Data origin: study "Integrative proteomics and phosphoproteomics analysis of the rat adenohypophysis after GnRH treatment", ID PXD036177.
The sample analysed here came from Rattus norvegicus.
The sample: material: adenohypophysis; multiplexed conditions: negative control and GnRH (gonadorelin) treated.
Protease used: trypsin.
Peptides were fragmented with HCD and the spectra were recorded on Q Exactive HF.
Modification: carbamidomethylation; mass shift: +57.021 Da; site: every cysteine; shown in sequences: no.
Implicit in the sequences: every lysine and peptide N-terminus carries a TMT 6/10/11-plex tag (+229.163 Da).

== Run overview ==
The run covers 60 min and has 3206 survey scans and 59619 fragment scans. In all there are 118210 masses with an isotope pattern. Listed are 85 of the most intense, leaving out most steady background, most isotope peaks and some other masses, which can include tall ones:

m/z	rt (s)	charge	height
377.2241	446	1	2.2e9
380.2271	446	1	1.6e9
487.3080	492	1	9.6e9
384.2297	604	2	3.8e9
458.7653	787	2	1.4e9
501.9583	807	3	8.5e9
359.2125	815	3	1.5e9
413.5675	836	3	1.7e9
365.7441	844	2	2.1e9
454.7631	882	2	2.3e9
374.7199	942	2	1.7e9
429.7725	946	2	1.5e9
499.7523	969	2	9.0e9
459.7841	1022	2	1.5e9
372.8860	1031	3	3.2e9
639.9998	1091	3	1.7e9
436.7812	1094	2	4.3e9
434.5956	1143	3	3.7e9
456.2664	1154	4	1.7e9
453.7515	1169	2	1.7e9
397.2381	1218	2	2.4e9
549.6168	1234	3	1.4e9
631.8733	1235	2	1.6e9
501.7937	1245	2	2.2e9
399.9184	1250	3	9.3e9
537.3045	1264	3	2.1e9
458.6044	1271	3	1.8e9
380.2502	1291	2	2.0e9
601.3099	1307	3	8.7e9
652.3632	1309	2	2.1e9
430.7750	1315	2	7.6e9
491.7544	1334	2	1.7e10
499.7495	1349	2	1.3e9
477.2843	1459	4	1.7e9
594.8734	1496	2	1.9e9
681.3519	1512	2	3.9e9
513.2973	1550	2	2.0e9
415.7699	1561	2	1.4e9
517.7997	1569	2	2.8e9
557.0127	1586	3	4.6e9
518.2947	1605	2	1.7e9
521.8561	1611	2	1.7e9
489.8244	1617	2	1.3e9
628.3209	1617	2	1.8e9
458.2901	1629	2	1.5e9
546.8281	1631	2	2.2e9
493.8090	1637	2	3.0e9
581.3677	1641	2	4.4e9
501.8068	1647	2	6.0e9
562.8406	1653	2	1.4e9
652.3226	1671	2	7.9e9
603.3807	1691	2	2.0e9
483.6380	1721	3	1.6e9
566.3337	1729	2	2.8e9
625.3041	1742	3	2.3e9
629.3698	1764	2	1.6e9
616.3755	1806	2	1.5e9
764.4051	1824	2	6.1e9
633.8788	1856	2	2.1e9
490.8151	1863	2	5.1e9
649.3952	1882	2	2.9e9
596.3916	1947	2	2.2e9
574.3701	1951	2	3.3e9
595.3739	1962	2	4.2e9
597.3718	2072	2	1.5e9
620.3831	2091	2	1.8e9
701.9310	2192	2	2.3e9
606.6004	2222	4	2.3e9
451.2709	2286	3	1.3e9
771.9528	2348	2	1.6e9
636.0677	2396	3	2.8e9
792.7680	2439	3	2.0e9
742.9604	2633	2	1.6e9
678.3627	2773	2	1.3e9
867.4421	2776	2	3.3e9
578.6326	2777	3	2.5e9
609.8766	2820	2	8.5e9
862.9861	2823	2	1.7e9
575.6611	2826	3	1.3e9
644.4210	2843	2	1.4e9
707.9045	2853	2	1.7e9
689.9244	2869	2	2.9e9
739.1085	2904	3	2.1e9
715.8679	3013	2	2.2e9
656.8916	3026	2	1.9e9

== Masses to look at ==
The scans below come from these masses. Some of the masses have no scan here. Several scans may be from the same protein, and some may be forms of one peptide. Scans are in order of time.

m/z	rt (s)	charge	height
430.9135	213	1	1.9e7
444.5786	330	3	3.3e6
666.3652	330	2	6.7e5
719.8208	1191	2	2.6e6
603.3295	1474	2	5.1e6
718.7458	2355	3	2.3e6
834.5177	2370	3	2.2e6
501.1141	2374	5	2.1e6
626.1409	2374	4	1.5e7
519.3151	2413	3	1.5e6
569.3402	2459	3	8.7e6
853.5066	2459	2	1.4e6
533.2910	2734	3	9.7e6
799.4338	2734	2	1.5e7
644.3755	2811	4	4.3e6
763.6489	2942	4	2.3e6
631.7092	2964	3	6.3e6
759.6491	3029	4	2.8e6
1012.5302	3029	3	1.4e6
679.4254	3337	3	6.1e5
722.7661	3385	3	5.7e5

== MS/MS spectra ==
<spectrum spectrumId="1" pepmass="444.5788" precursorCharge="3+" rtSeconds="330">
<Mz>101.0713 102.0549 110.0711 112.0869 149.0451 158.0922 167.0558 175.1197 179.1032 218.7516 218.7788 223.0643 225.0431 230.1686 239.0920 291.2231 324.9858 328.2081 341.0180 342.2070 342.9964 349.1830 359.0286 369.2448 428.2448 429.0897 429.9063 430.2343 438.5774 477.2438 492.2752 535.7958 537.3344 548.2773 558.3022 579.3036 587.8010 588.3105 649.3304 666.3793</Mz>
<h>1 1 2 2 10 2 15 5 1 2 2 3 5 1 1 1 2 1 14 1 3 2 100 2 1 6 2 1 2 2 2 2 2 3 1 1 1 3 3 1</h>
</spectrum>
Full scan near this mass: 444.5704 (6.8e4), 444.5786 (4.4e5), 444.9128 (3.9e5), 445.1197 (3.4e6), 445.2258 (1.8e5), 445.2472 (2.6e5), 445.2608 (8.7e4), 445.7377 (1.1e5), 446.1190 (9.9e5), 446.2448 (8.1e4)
Matched peaks: 175.1197 (y1) | 349.1830 (y3) | 477.2438 (y4) | 548.2773 (y5) | 649.3304 (y6) | 342.2070 (b4^2+) | 428.2448 (b6^2+) | 492.2752 (b7^2+) | 535.7958 (b8^2+) | 579.3036 (b9^2+) | 158.0922 (y1-NH3) | 537.3344 (b3-NH3) | 666.3793 (b4-NH3) | 438.5774 (p-H2O^3+) | 101.0713 (Imm-Q) | 102.0549 (Imm-E) | 112.0869 (Imm-R-NH3) | 230.1686 (tag ion)
Peptide matches:
1. RPAETAQSSR: 90%
Source protein: E3 ubiquitin-protein ligase CBL (Cbl, A0A8I6G3R2)

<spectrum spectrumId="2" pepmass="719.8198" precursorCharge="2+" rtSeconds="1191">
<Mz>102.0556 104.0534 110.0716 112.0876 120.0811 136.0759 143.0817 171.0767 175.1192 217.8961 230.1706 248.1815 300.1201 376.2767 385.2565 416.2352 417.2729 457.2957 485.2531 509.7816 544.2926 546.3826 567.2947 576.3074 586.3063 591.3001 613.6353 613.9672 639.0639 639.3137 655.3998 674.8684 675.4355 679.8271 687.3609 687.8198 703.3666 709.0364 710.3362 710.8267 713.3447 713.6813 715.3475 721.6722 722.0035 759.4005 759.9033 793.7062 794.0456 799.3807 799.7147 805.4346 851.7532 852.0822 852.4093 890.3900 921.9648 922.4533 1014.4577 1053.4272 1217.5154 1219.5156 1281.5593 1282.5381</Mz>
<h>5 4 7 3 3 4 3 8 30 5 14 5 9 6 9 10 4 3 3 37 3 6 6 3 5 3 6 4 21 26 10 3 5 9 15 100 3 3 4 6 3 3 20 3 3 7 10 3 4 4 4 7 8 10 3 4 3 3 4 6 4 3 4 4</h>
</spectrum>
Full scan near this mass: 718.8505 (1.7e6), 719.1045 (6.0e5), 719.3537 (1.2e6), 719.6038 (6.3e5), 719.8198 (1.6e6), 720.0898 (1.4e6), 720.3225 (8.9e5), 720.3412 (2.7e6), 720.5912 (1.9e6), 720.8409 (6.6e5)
Matched peaks: none
Peptide matches: no confident match

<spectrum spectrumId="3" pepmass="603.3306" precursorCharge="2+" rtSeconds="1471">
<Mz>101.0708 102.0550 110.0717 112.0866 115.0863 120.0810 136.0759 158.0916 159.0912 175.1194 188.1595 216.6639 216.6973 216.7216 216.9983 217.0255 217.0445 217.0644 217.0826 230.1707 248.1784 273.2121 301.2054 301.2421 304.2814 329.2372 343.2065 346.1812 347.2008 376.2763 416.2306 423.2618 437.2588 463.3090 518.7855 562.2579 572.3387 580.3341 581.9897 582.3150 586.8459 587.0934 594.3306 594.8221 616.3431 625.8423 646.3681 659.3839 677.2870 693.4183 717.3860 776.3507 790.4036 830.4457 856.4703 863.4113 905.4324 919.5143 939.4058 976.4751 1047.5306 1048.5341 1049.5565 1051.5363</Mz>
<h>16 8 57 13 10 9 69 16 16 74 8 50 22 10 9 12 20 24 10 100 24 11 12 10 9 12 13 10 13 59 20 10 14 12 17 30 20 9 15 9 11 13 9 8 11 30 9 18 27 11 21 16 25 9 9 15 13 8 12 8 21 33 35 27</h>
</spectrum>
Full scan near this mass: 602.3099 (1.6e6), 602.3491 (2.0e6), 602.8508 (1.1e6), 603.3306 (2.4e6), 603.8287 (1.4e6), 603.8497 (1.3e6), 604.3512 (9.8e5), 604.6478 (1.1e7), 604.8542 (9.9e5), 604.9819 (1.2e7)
Matched peaks: 175.1194 (y1) | 346.1812 (y5^2+) | 790.4036 (y6) | 905.4324 (y7) | 301.2054 (b1) | 416.2306 (b2) | 616.3431 (b4) | 717.3860 (b5) | 158.0916 (y1-NH3) | 273.2121 (a1) | 594.3306 (p-H2O^2+) | 594.8221 (p-NH3^2+) | 101.0708 (Imm-Q) | 112.0866 (Imm-R-NH3) | 159.0912 (Imm-W)
Peptide matches:
1. ADVTTWQR: 98%
Source protein: Similar to 2610033H07Rik protein (Predicted), isoform CRA_b (Nop14, A6IK19)

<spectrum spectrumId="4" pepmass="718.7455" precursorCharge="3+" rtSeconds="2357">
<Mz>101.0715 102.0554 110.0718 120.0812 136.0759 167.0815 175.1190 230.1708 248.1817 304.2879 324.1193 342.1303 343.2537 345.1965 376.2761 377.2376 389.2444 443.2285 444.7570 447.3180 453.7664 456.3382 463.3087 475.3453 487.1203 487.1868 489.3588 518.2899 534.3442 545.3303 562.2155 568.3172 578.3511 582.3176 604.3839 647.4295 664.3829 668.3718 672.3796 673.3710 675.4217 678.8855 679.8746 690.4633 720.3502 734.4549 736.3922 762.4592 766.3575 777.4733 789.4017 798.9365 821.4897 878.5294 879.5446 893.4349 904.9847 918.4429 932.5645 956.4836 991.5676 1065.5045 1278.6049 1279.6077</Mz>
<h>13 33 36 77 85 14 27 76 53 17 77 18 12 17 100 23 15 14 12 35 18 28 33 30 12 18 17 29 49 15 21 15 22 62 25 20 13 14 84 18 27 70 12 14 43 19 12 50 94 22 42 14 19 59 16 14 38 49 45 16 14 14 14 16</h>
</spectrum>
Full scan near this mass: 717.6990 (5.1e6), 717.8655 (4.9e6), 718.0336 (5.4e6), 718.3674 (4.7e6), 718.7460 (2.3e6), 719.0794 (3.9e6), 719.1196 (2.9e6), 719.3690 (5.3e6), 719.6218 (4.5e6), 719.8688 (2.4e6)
Matched peaks: 376.2761 (y1) | 463.3087 (y2) | 534.3442 (y3) | 647.4295 (y4) | 734.4549 (y5) | 821.4897 (y6) | 343.2537 (b1) | 456.3382 (b2) | 777.4733 (b5) | 389.2444 (b5^2+) | 453.7664 (b6^2+) | 518.2899 (b7^2+) | 582.3176 (b8^2+) | 444.7570 (b6-H2O^2+) | 101.0715 (Imm-Q) | 102.0554 (Imm-E) | 110.0718 (Imm-H) | 230.1708 (tag ion)
Peptide matches:
1. ILPHSEEQLGSSLASK: 99%
Source protein: Patatin-like phospholipase domain-containing protein 7 (Pnpla7, Q5BK26)

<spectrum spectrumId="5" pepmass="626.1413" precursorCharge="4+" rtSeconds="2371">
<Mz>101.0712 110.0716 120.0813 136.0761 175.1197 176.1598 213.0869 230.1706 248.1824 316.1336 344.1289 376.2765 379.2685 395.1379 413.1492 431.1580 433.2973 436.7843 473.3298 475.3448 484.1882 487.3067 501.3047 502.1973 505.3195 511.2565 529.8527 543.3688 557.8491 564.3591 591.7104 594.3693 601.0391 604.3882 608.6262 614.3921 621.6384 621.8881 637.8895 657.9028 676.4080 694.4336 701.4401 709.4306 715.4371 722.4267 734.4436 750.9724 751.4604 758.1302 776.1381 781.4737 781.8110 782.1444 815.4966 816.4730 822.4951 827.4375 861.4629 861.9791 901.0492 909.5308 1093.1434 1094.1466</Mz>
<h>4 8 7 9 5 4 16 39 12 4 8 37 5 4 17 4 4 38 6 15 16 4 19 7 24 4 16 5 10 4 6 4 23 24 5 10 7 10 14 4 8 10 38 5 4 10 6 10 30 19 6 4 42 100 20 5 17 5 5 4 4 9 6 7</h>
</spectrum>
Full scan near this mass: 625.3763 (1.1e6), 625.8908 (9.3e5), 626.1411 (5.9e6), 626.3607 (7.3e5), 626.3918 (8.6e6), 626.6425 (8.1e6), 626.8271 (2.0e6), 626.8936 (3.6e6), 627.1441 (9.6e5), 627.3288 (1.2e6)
Matched peaks: 376.2765 (y1) | 475.3448 (y2) | 604.3882 (y3) | 701.4401 (y4) | 529.8527 (y5^2+) | 594.3693 (y6^2+) | 637.8895 (y7^2+) | 694.4336 (y8^2+) | 750.9724 (y9^2+) | 815.4966 (y10^2+) | 734.4436 (y13^3+) | 379.2685 (b3^2+) | 436.7843 (b4^2+) | 501.3047 (b5^2+) | 557.8491 (b6^2+) | 614.3921 (b7^2+) | 657.9028 (b8^2+) | 722.4267 (b9^2+) | 901.0492 (b10^2+) | 601.0391 (b10^3+) | 676.4080 (b12^3+) | 709.4306 (b13^3+) | 621.6384 (p-H2O^4+) | 621.8881 (p-NH3^4+) | 487.3067 (int EK) | 230.1706 (tag ion)
Peptide matches:
1. AVKDELLSEKPEVK: 99%
Source protein: Nuclear factor 1 A-type (Nfia, P09414)

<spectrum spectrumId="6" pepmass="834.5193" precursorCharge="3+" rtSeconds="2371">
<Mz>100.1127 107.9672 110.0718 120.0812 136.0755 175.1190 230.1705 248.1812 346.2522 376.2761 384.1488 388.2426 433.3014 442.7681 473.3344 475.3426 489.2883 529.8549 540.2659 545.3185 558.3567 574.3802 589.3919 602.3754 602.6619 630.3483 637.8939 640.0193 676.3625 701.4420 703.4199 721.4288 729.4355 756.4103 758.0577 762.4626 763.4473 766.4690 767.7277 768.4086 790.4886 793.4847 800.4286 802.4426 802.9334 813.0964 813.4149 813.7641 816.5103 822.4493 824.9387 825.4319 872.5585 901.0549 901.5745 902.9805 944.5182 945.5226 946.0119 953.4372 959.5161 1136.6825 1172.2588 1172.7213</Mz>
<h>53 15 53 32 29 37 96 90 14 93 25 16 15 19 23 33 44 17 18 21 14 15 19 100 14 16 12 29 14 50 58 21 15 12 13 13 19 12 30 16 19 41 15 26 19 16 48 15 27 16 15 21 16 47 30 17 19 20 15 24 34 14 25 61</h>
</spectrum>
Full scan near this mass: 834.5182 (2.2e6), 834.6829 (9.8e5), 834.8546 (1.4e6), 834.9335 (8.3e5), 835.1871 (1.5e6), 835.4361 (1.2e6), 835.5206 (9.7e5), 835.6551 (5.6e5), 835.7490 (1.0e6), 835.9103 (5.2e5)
The same neutral mass as scan 5, at another charge and at about the same time. Recurring here: scan 5's b10^2+, y1, y2, y4, y5^2+ and y7^2+.
Matched peaks: 376.2761 (y1) | 475.3426 (y2) | 701.4420 (y4) | 529.8549 (y5^2+) | 637.8939 (y7^2+) | 872.5585 (b4) | 901.0549 (b10^2+) | 230.1705 (tag ion)
Peptide matches:
1. AVKDELLSEKPEVK: 90%
Source protein: Nuclear factor 1 A-type (Nfia, P09414)

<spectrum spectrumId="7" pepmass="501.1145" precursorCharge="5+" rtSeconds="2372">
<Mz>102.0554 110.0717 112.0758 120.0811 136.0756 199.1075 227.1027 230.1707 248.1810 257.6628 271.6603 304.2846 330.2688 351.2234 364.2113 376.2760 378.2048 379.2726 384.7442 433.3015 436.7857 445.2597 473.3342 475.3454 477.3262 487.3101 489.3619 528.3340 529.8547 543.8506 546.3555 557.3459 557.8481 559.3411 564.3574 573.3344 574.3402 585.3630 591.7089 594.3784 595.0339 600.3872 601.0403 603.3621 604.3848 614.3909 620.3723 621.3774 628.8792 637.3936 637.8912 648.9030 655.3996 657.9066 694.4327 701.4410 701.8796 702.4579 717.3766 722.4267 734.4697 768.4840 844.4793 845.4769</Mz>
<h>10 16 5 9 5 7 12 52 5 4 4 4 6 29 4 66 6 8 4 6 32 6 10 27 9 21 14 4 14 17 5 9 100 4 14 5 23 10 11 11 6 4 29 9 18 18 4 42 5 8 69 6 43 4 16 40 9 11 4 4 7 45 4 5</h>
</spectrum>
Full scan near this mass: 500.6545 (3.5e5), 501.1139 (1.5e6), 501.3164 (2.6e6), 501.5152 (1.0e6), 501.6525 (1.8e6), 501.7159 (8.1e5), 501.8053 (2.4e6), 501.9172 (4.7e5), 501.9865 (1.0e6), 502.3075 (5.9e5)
Same neutral mass as scan 5, at another charge and at about the same time. Recurring here: scan 5's y1, y2, y3, y4, y5^2+, y6^2+, y7^2+ and y8^2+.
Matched peaks: 376.2760 (y1) | 475.3454 (y2) | 604.3848 (y3) | 701.4410 (y4) | 351.2234 (y4^2+) | 529.8547 (y5^2+) | 594.3784 (y6^2+) | 637.8912 (y7^2+) | 694.4327 (y8^2+) | 379.2726 (b3^2+) | 436.7857 (b4^2+) | 557.8481 (b6^2+) | 614.3909 (b7^2+) | 657.9066 (b8^2+) | 722.4267 (b9^2+) | 601.0403 (b10^3+) | 628.8792 (y7-H2O^2+) | 648.9030 (b8-H2O^2+) | 199.1075 (int PE-CO) | 227.1027 (int PE) | 487.3101 (int EK) | 574.3402 (int SEK) | 102.0554 (Imm-E) | 230.1707 (tag ion)
Peptide matches:
1. AVKDELLSEKPEVK: 99%
Source protein: Nuclear factor 1 A-type (Nfia, P09414)
Looks chimeric with: QSPLLIGSTK [z=3] - 445.2597 (b2) | 477.3262 (y2) | 564.3574 (y3) | 621.3774 (y4) | 655.3996 (b4) | 768.4840 (b5)

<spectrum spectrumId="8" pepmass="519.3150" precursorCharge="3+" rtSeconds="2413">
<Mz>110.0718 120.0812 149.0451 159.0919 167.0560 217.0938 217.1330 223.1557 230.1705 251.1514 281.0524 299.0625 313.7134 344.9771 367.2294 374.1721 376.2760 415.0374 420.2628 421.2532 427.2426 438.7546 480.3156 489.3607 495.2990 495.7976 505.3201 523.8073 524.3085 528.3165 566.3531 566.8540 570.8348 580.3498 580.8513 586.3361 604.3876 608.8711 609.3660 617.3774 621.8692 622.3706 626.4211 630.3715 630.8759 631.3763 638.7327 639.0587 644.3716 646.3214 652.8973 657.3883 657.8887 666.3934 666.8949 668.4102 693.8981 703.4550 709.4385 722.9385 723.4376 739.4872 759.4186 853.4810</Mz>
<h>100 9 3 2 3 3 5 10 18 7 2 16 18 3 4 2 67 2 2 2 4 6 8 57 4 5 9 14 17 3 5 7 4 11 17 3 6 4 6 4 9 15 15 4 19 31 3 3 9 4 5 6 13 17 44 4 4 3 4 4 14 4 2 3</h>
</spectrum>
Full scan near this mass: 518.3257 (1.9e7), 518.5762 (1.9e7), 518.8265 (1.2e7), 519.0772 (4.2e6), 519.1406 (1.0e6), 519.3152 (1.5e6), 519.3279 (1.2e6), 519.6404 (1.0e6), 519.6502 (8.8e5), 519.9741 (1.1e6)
Matched peaks: 376.2760 (y1) | 505.3201 (y2) | 604.3876 (y3) | 703.4550 (y4) | 367.2294 (b1) | 480.3156 (b2) | 853.4810 (b5) | 427.2426 (b5^2+) | 374.1721 (int PFE) | 110.0718 (Imm-H) | 120.0812 (Imm-F) | 230.1705 (tag ion)
Peptide matches:
1. HIPFEVVEK: 99%
Source protein: Zinc finger, SWIM-type containing 8 (Zswim8, A0A8I6B124)

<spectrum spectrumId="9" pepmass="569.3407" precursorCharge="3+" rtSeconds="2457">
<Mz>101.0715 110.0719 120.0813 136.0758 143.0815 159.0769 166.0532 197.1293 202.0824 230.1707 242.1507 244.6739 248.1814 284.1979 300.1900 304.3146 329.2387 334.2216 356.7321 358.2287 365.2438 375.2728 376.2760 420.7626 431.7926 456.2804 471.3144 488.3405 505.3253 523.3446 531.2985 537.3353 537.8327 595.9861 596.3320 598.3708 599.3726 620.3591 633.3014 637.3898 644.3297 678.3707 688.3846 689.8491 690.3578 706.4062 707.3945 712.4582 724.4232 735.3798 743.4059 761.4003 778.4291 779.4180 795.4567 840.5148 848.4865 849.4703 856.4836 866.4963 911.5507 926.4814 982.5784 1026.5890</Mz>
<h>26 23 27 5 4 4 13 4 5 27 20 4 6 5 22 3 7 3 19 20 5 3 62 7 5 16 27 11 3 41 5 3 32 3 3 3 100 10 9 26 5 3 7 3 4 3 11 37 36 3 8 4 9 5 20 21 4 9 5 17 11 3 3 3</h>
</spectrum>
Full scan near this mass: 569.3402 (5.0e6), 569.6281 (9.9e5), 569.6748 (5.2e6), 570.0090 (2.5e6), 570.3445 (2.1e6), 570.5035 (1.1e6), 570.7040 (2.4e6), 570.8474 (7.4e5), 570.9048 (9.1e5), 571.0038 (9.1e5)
Matched peaks: 376.2760 (y1) | 523.3446 (y2) | 637.3898 (y3) | 724.4232 (y4) | 795.4567 (y5) | 866.4963 (y6) | 358.2287 (b1) | 471.3144 (b2) | 599.3726 (b3) | 712.4582 (b4) | 840.5148 (b5) | 911.5507 (b6) | 620.3591 (y3-NH3) | 706.4062 (y4-H2O) | 707.3945 (y4-NH3) | 778.4291 (y5-NH3) | 848.4865 (y6-H2O) | 849.4703 (y6-NH3) | 143.0815 (int AA) | 159.0769 (int AS) | 202.0824 (int SN) | 242.1507 (int LQ) | 101.0715 (Imm-Q) | 120.0813 (Imm-F) | 230.1707 (tag ion)
Peptide matches:
1. QLQLQAASNFK: 99%
Source protein: Casein kinase II subunit beta (Csnk2b, P67874)

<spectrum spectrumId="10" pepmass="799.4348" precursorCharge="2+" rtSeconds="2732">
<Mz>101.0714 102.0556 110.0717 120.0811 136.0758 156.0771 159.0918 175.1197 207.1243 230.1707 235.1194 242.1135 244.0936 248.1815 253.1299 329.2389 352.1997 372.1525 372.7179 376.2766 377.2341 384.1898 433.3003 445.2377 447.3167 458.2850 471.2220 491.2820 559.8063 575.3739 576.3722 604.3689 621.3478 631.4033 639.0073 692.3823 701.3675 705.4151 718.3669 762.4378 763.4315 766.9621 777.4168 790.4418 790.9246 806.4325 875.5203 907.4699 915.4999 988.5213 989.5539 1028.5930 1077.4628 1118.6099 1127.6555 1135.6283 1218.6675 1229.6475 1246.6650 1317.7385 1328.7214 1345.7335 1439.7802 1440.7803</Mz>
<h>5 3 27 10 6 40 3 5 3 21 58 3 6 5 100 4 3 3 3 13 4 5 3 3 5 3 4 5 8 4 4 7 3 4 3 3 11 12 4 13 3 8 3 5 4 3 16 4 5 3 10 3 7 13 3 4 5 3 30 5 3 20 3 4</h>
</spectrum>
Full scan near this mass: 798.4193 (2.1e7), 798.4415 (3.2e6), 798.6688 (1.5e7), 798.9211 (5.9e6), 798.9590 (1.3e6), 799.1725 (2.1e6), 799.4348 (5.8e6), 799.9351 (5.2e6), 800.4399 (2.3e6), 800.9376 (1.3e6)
Matched peaks: 156.0771 (y1) | 253.1299 (y2) | 352.1997 (y3) | 491.2820 (b2) | 604.3689 (b3) | 705.4151 (b4) | 762.4378 (b5) | 875.5203 (b6) | 1118.6099 (b8) | 1246.6650 (b9) | 1345.7335 (b10) | 235.1194 (y2-H2O) | 1229.6475 (b9-NH3) | 576.3722 (a3) | 1218.6675 (a9) | 1317.7385 (a10) | 790.9246 (p-NH3^2+) | 244.0936 (int NE) | 372.1525 (int NEQ) | 471.2220 (int NEQV) | 101.0714 (Imm-Q) | 102.0556 (Imm-E) | 110.0717 (Imm-H) | 120.0811 (Imm-F) | 230.1707 (tag ion)
Peptide matches:
1. FNLTGLNEQVPH: 99%
Source protein: Casein kinase II subunit beta (Csnk2b, P67874)

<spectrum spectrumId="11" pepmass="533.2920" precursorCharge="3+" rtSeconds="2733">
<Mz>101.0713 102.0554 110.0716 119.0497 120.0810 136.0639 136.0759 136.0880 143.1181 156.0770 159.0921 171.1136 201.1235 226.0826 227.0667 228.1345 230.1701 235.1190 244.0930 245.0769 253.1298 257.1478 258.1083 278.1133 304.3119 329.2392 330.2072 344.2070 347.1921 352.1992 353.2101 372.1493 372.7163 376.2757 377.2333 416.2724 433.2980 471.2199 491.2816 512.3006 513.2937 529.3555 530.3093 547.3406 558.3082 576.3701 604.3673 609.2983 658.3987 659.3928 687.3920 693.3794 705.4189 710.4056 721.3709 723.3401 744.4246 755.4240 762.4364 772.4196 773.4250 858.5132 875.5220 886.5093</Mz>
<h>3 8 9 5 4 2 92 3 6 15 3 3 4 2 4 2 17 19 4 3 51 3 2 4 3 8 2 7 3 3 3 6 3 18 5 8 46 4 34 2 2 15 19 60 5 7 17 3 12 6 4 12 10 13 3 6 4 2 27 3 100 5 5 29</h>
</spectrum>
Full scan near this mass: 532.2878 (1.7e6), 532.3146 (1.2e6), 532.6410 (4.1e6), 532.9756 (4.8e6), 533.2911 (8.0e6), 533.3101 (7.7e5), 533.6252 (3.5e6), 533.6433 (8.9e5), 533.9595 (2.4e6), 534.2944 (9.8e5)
Same neutral mass as scan 10, in a different charge state and at about the same time. Recurring here: that scan's b2, b3, b4, b5, b6, y1, y2 and y3.
Matched peaks: 156.0770 (y1) | 253.1298 (y2) | 352.1992 (y3) | 609.2983 (y5) | 723.3401 (y6) | 491.2816 (b2) | 604.3673 (b3) | 705.4189 (b4) | 762.4364 (b5) | 875.5220 (b6) | 235.1190 (y2-H2O) | 744.4246 (b5-H2O) | 576.3701 (a3) | 372.1493 (int NEQ) | 471.2199 (int NEQV) | 101.0713 (Imm-Q) | 102.0554 (Imm-E) | 110.0716 (Imm-H) | 120.0810 (Imm-F) | 230.1701 (tag ion)
Peptide matches:
1. FNLTGLNEQVPH: 99%
Source protein: Casein kinase II subunit beta (Csnk2b, P67874)

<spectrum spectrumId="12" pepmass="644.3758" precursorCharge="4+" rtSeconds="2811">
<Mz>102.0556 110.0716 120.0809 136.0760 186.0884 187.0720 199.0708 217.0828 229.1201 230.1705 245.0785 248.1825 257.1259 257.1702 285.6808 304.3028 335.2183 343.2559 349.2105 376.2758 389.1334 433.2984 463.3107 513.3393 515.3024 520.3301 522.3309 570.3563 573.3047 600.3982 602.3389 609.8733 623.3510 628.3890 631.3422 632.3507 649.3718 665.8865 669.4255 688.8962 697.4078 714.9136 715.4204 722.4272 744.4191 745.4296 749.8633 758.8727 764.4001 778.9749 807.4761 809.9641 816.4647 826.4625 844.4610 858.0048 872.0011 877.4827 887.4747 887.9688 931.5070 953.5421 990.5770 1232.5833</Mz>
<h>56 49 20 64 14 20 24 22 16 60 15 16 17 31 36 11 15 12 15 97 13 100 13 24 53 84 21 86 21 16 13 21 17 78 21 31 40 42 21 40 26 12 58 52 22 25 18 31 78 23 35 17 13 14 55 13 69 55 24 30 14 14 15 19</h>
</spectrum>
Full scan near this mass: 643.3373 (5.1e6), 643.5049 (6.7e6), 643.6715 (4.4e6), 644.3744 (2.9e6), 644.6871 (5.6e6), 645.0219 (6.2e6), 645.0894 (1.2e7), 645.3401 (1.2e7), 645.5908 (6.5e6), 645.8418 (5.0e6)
Matched peaks: 376.2758 (y1) | 513.3393 (y2) | 257.1702 (y2^2+) | 570.3563 (y3) | 285.6808 (y3^2+) | 669.4255 (y4) | 335.2183 (y4^2+) | 343.2559 (b1) | 522.3309 (b5^2+) | 665.8865 (b8^2+) | 722.4272 (b9^2+) | 778.9749 (b10^2+) | 807.4761 (b11^2+) | 872.0011 (b12^2+) | 953.5421 (b13^2+) | 102.0556 (Imm-E) | 110.0716 (Imm-H) | 136.0760 (Imm-Y) | 230.1705 (tag ion)
Peptide matches:
1. LLDKDTGELLGEYVGHK: 99%
Source protein: WD repeat domain-containing protein 83 (Wdr83, Q5BLX8)
Looks chimeric with: DLGLSESGEDVNAAILDESGK [z=4] - 433.2984 (y2) | 515.3024 (b3) | 520.3301 (y3) | 628.3890 (b4) | 649.3718 (y4) | 715.4204 (b5) | 764.4001 (y5) | 844.4610 (b6) | 877.4827 (y6) | 1232.5833 (b10)

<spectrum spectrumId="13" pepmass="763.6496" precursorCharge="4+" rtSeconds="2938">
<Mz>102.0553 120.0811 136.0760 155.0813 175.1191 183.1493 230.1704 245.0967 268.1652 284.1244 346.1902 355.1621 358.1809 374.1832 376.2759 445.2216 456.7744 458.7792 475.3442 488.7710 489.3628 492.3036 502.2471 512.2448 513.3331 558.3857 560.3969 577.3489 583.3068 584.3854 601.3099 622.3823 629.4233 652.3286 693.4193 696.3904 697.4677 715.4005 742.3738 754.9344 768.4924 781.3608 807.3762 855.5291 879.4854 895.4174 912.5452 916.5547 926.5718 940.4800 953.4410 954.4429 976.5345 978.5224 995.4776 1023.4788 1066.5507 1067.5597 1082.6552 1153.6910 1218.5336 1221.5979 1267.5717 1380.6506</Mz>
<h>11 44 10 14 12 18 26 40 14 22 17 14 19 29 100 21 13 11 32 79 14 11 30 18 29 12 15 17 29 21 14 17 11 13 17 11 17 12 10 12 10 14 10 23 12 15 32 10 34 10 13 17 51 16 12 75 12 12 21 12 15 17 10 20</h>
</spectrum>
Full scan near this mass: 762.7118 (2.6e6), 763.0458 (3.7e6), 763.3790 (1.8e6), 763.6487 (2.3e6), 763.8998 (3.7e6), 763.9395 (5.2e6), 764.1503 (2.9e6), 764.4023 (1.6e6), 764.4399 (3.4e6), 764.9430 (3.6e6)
Matched peaks: 376.2759 (y1) | 475.3442 (y2) | 622.3823 (y3) | 693.4193 (y4) | 879.4854 (y6) | 976.5345 (y7) | 488.7710 (y7^2+) | 492.3036 (b2) | 652.3286 (b3) | 895.4174 (b5) | 1023.4788 (b6) | 1267.5717 (b8) | 1380.6506 (b9) | 558.3857 (y3-CH4SO) | 629.4233 (y4-CH4SO) | 456.7744 (y7-CH4SO^2+) | 995.4776 (a6) | 268.1652 (int PIG) | 284.1244 (int PGE) | 355.1621 (int PGEA) | 358.1809 (int PM(+15.99)L) | 583.3068 (int PIGLSD) | 102.0553 (Imm-E) | 136.0760 (Imm-Y) | 230.1704 (tag ion)
Peptide matches:
1. VYCENQPM(+15.99)LPIGLSDIPGEAM(+15.99)VK: 99%
Source protein: Casein kinase II subunit beta (Csnk2b, P67874)

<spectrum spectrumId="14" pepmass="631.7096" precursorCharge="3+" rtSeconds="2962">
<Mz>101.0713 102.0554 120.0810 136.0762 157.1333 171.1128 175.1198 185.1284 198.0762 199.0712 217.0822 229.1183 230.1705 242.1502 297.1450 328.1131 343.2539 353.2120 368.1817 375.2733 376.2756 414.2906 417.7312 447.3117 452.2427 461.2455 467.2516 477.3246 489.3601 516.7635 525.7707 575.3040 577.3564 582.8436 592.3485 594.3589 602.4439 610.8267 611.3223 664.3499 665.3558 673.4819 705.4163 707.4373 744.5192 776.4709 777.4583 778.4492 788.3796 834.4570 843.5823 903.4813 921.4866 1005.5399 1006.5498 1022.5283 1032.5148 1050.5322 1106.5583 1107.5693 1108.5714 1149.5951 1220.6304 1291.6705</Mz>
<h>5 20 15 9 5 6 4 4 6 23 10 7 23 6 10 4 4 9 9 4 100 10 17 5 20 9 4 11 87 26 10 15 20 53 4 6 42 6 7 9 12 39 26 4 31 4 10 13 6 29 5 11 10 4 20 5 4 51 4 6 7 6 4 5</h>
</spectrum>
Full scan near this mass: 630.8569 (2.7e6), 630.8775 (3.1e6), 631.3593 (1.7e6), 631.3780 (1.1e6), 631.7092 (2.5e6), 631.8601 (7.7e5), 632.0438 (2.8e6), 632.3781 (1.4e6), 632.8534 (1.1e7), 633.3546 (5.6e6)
Matched peaks: 376.2756 (y1) | 489.3601 (y2) | 602.4439 (y3) | 673.4819 (y4) | 744.5192 (y5) | 843.5823 (y6) | 343.2539 (b1) | 414.2906 (b2) | 577.3564 (b3) | 705.4163 (b4) | 834.4570 (b5) | 921.4866 (b6) | 1050.5322 (b7) | 1149.5951 (b8) | 1220.6304 (b9) | 1291.6705 (b10) | 903.4813 (b6-H2O) | 1032.5148 (b7-H2O) | 157.1333 (int AL-CO) | 171.1128 (int VA) | 185.1284 (int AL) | 199.0712 (int ES-H2O) | 217.0822 (int ES) | 229.1183 (int EV) | 242.1502 (int VAA) | 101.0713 (Imm-Q) | 102.0554 (Imm-E) | 136.0762 (Imm-Y) | 230.1705 (tag ion)
Peptide matches:
1. LAYQESEVAALLK: 99%
Source protein: Zinc finger, SWIM-type containing 8 (Zswim8, A0A8I6B124)

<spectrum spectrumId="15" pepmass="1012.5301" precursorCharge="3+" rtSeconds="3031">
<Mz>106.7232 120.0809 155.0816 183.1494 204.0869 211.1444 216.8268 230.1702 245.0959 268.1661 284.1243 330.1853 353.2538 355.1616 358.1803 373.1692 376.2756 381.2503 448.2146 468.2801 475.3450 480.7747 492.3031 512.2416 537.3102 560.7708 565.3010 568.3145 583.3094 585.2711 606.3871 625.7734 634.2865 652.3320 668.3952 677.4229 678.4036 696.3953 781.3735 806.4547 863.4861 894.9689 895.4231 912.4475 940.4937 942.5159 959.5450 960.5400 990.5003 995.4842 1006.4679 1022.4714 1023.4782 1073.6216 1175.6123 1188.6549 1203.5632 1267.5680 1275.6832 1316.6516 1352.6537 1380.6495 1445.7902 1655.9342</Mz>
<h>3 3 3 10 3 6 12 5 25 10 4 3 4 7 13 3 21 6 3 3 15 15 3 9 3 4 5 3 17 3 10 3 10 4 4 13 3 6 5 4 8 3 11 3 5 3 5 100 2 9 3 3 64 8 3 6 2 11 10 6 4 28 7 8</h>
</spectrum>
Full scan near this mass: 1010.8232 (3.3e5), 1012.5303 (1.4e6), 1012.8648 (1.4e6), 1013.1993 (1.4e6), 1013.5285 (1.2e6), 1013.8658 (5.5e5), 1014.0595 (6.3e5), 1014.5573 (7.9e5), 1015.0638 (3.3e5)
Compared with scan 13, the neutral mass is about 16.00 Da lighter. Recurring here: scan 13's b2, b3, b5, b6, b8, b9, y1 and y2. Moved by the same mass, divided by the ion's charge: that scan's y3 to 606.3871, y4 to 677.4229, y6 to 863.4861, y7 to 960.5400, y7^2+ to 480.7747.
Matched peaks: 376.2756 (y1) | 475.3450 (y2) | 606.3871 (y3) | 677.4229 (y4) | 863.4861 (y6) | 960.5400 (y7) | 480.7747 (y7^2+) | 1073.6216 (y8) | 537.3102 (y8^2+) | 1188.6549 (y9) | 1275.6832 (y10) | 1445.7902 (y12) | 1655.9342 (y14) | 492.3031 (b2) | 652.3320 (b3) | 781.3735 (b4) | 895.4231 (b5) | 1023.4782 (b6) | 1267.5680 (b8) | 1380.6495 (b9) | 1203.5632 (b8-CH4SO) | 1316.6516 (b9-CH4SO) | 995.4842 (a6) | 1352.6537 (a9) | 155.0816 (int PG) | 183.1494 (int LP-CO) | 211.1444 (int LP) | 245.0959 (int PM(+15.99)) | 268.1661 (int PIG) | 284.1243 (int PGE) | 355.1616 (int PGEA) | 358.1803 (int PM(+15.99)L) | 373.1692 (int GLSD) | 381.2503 (int LPIG) | 468.2801 (int PIGLS) | 568.3145 (int PM(+15.99)LPI) | 583.3094 (int PIGLSD) | 585.2711 (int PGEAMV) | 230.1702 (tag ion)
Peptide matches:
1. VYCENQPM(+15.99)LPIGLSDIPGEAMVK: 99%
Source protein: Casein kinase II subunit beta (Csnk2b, P67874)

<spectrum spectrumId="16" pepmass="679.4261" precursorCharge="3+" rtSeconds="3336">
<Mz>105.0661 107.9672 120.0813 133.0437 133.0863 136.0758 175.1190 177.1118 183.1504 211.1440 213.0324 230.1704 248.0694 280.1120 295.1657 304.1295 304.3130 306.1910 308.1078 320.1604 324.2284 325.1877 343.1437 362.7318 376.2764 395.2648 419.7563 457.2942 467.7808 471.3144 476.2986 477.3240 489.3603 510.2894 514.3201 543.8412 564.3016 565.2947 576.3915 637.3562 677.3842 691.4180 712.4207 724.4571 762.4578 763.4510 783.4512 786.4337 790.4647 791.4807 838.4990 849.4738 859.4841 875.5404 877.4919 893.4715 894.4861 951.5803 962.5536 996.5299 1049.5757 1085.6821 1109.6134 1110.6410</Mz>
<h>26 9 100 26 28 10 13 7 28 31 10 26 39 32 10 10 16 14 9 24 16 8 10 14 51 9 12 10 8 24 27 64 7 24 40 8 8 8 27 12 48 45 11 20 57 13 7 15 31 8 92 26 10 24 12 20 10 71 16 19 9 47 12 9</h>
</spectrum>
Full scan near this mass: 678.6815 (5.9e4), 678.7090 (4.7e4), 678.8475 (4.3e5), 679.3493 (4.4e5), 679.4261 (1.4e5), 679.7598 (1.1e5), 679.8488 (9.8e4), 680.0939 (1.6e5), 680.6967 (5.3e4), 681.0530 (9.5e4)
Matched peaks: 376.2764 (y1) | 477.3240 (y2) | 576.3915 (y3) | 691.4180 (y4) | 762.4578 (y5) | 875.5404 (y6) | 1085.6821 (y8) | 457.2942 (b3) | 514.3201 (b4) | 724.4571 (b6) | 838.4990 (b7) | 951.5803 (b8) | 324.2284 (int IPL) | 325.1877 (int PLN) | 395.2648 (int PLLA) | 510.2894 (int PLLAD) | 230.1704 (tag ion)
Peptide matches:
1. GGLGPLNIPLLADVTK: 99%
Source protein: Peroxiredoxin-2 (Prdx2, P35704)

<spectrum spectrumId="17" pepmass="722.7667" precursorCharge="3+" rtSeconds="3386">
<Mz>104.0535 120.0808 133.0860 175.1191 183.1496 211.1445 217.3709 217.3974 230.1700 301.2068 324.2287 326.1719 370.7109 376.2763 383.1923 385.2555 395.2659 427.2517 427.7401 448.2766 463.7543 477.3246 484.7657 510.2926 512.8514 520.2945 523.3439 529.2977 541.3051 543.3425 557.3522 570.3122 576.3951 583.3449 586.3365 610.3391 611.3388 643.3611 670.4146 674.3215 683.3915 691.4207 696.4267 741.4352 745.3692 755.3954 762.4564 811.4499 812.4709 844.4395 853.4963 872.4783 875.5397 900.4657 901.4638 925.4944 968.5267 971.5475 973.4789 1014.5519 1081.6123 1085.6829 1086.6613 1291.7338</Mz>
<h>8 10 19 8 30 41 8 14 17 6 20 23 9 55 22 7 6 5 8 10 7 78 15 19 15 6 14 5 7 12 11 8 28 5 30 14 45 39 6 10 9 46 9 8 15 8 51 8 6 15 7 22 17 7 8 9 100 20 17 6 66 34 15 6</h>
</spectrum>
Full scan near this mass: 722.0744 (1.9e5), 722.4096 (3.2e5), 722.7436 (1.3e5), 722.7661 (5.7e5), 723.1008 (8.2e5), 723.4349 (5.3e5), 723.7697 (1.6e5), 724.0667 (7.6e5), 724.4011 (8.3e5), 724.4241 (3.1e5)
Against scan 16, this peptide measures about 130.02 Da heavier. The peaks in common include scan 16's y1, y2, y3, y4, y5, y6 and y8. Moved by the same mass: that scan's b7 to 968.5267 (b8 here), b8 to 1081.6123 (b9 here).
Matched peaks: 376.2763 (y1) | 477.3246 (y2) | 576.3951 (y3) | 691.4207 (y4) | 762.4564 (y5) | 875.5397 (y6) | 1085.6829 (y8) | 543.3425 (y8^2+) | 586.3365 (b4) | 643.3611 (b5) | 853.4963 (b7) | 968.5267 (b8) | 1081.6123 (b9) | 183.1496 (int PL-CO) | 211.1445 (int PL) | 324.2287 (int IPL) | 326.1719 (int PLN(+0.98)) | 383.1923 (int GPLN(+0.98)) | 395.2659 (int PLLA) | 510.2926 (int PLLAD) | 230.1700 (tag ion)
Peptide matches:
1. EGGLGPLN(+0.98)IPLLADVTK: 99%
Source protein: Peroxiredoxin-2 (Prdx2, P35704)

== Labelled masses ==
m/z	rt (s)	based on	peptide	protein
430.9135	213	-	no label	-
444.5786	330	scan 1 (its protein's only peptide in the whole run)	RPAETAQSSR	Cbl (rests on one peptide)
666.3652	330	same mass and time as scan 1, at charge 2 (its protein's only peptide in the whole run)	RPAETAQSSR	Cbl (rests on one peptide)
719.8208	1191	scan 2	no label	-
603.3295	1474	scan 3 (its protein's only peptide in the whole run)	ADVTTWQR	Nop14 (rests on one peptide)
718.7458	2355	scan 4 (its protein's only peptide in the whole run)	ILPHSEEQLGSSLASK	Pnpla7 (rests on one peptide)
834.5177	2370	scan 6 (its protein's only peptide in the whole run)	AVKDELLSEKPEVK	Nfia (rests on one peptide)
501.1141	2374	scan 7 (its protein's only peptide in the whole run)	AVKDELLSEKPEVK	Nfia (rests on one peptide)
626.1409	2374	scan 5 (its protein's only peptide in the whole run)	AVKDELLSEKPEVK	Nfia (rests on one peptide)
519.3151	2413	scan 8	HIPFEVVEK	Zswim8
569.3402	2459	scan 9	QLQLQAASNFK	Csnk2b
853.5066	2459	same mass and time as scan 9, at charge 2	QLQLQAASNFK	Csnk2b
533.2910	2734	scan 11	FNLTGLNEQVPH	Csnk2b
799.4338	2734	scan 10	FNLTGLNEQVPH	Csnk2b
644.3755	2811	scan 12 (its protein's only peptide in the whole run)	LLDKDTGELLGEYVGHK	Wdr83 (rests on one peptide)
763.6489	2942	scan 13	VYCENQPM(+15.99)LPIGLSDIPGEAM(+15.99)VK	Csnk2b
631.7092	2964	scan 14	LAYQESEVAALLK	Zswim8
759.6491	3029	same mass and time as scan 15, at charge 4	VYCENQPM(+15.99)LPIGLSDIPGEAMVK	Csnk2b
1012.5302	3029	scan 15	VYCENQPM(+15.99)LPIGLSDIPGEAMVK	Csnk2b
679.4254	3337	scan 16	GGLGPLNIPLLADVTK	Prdx2
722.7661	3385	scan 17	EGGLGPLN(+0.98)IPLLADVTK	Prdx2

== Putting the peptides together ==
- Scans 8 and 14: 2 peptides of Zinc finger, SWIM-type containing 8 (Zswim8, A0A8I6B124). These scans cover residues 87-95 and 874-886 of its 1839 residues.
- Scans 9, 10, 11, 13 and 15: 3 peptides of Casein kinase II subunit beta (Csnk2b, P67874). These scans cover residues 34-45, 112-134 and 198-208 of its 215 residues.
- Scans 16 and 17: 2 peptides of Peroxiredoxin-2 (Prdx2, P35704). These scans cover residues 93-109 of its 198 residues.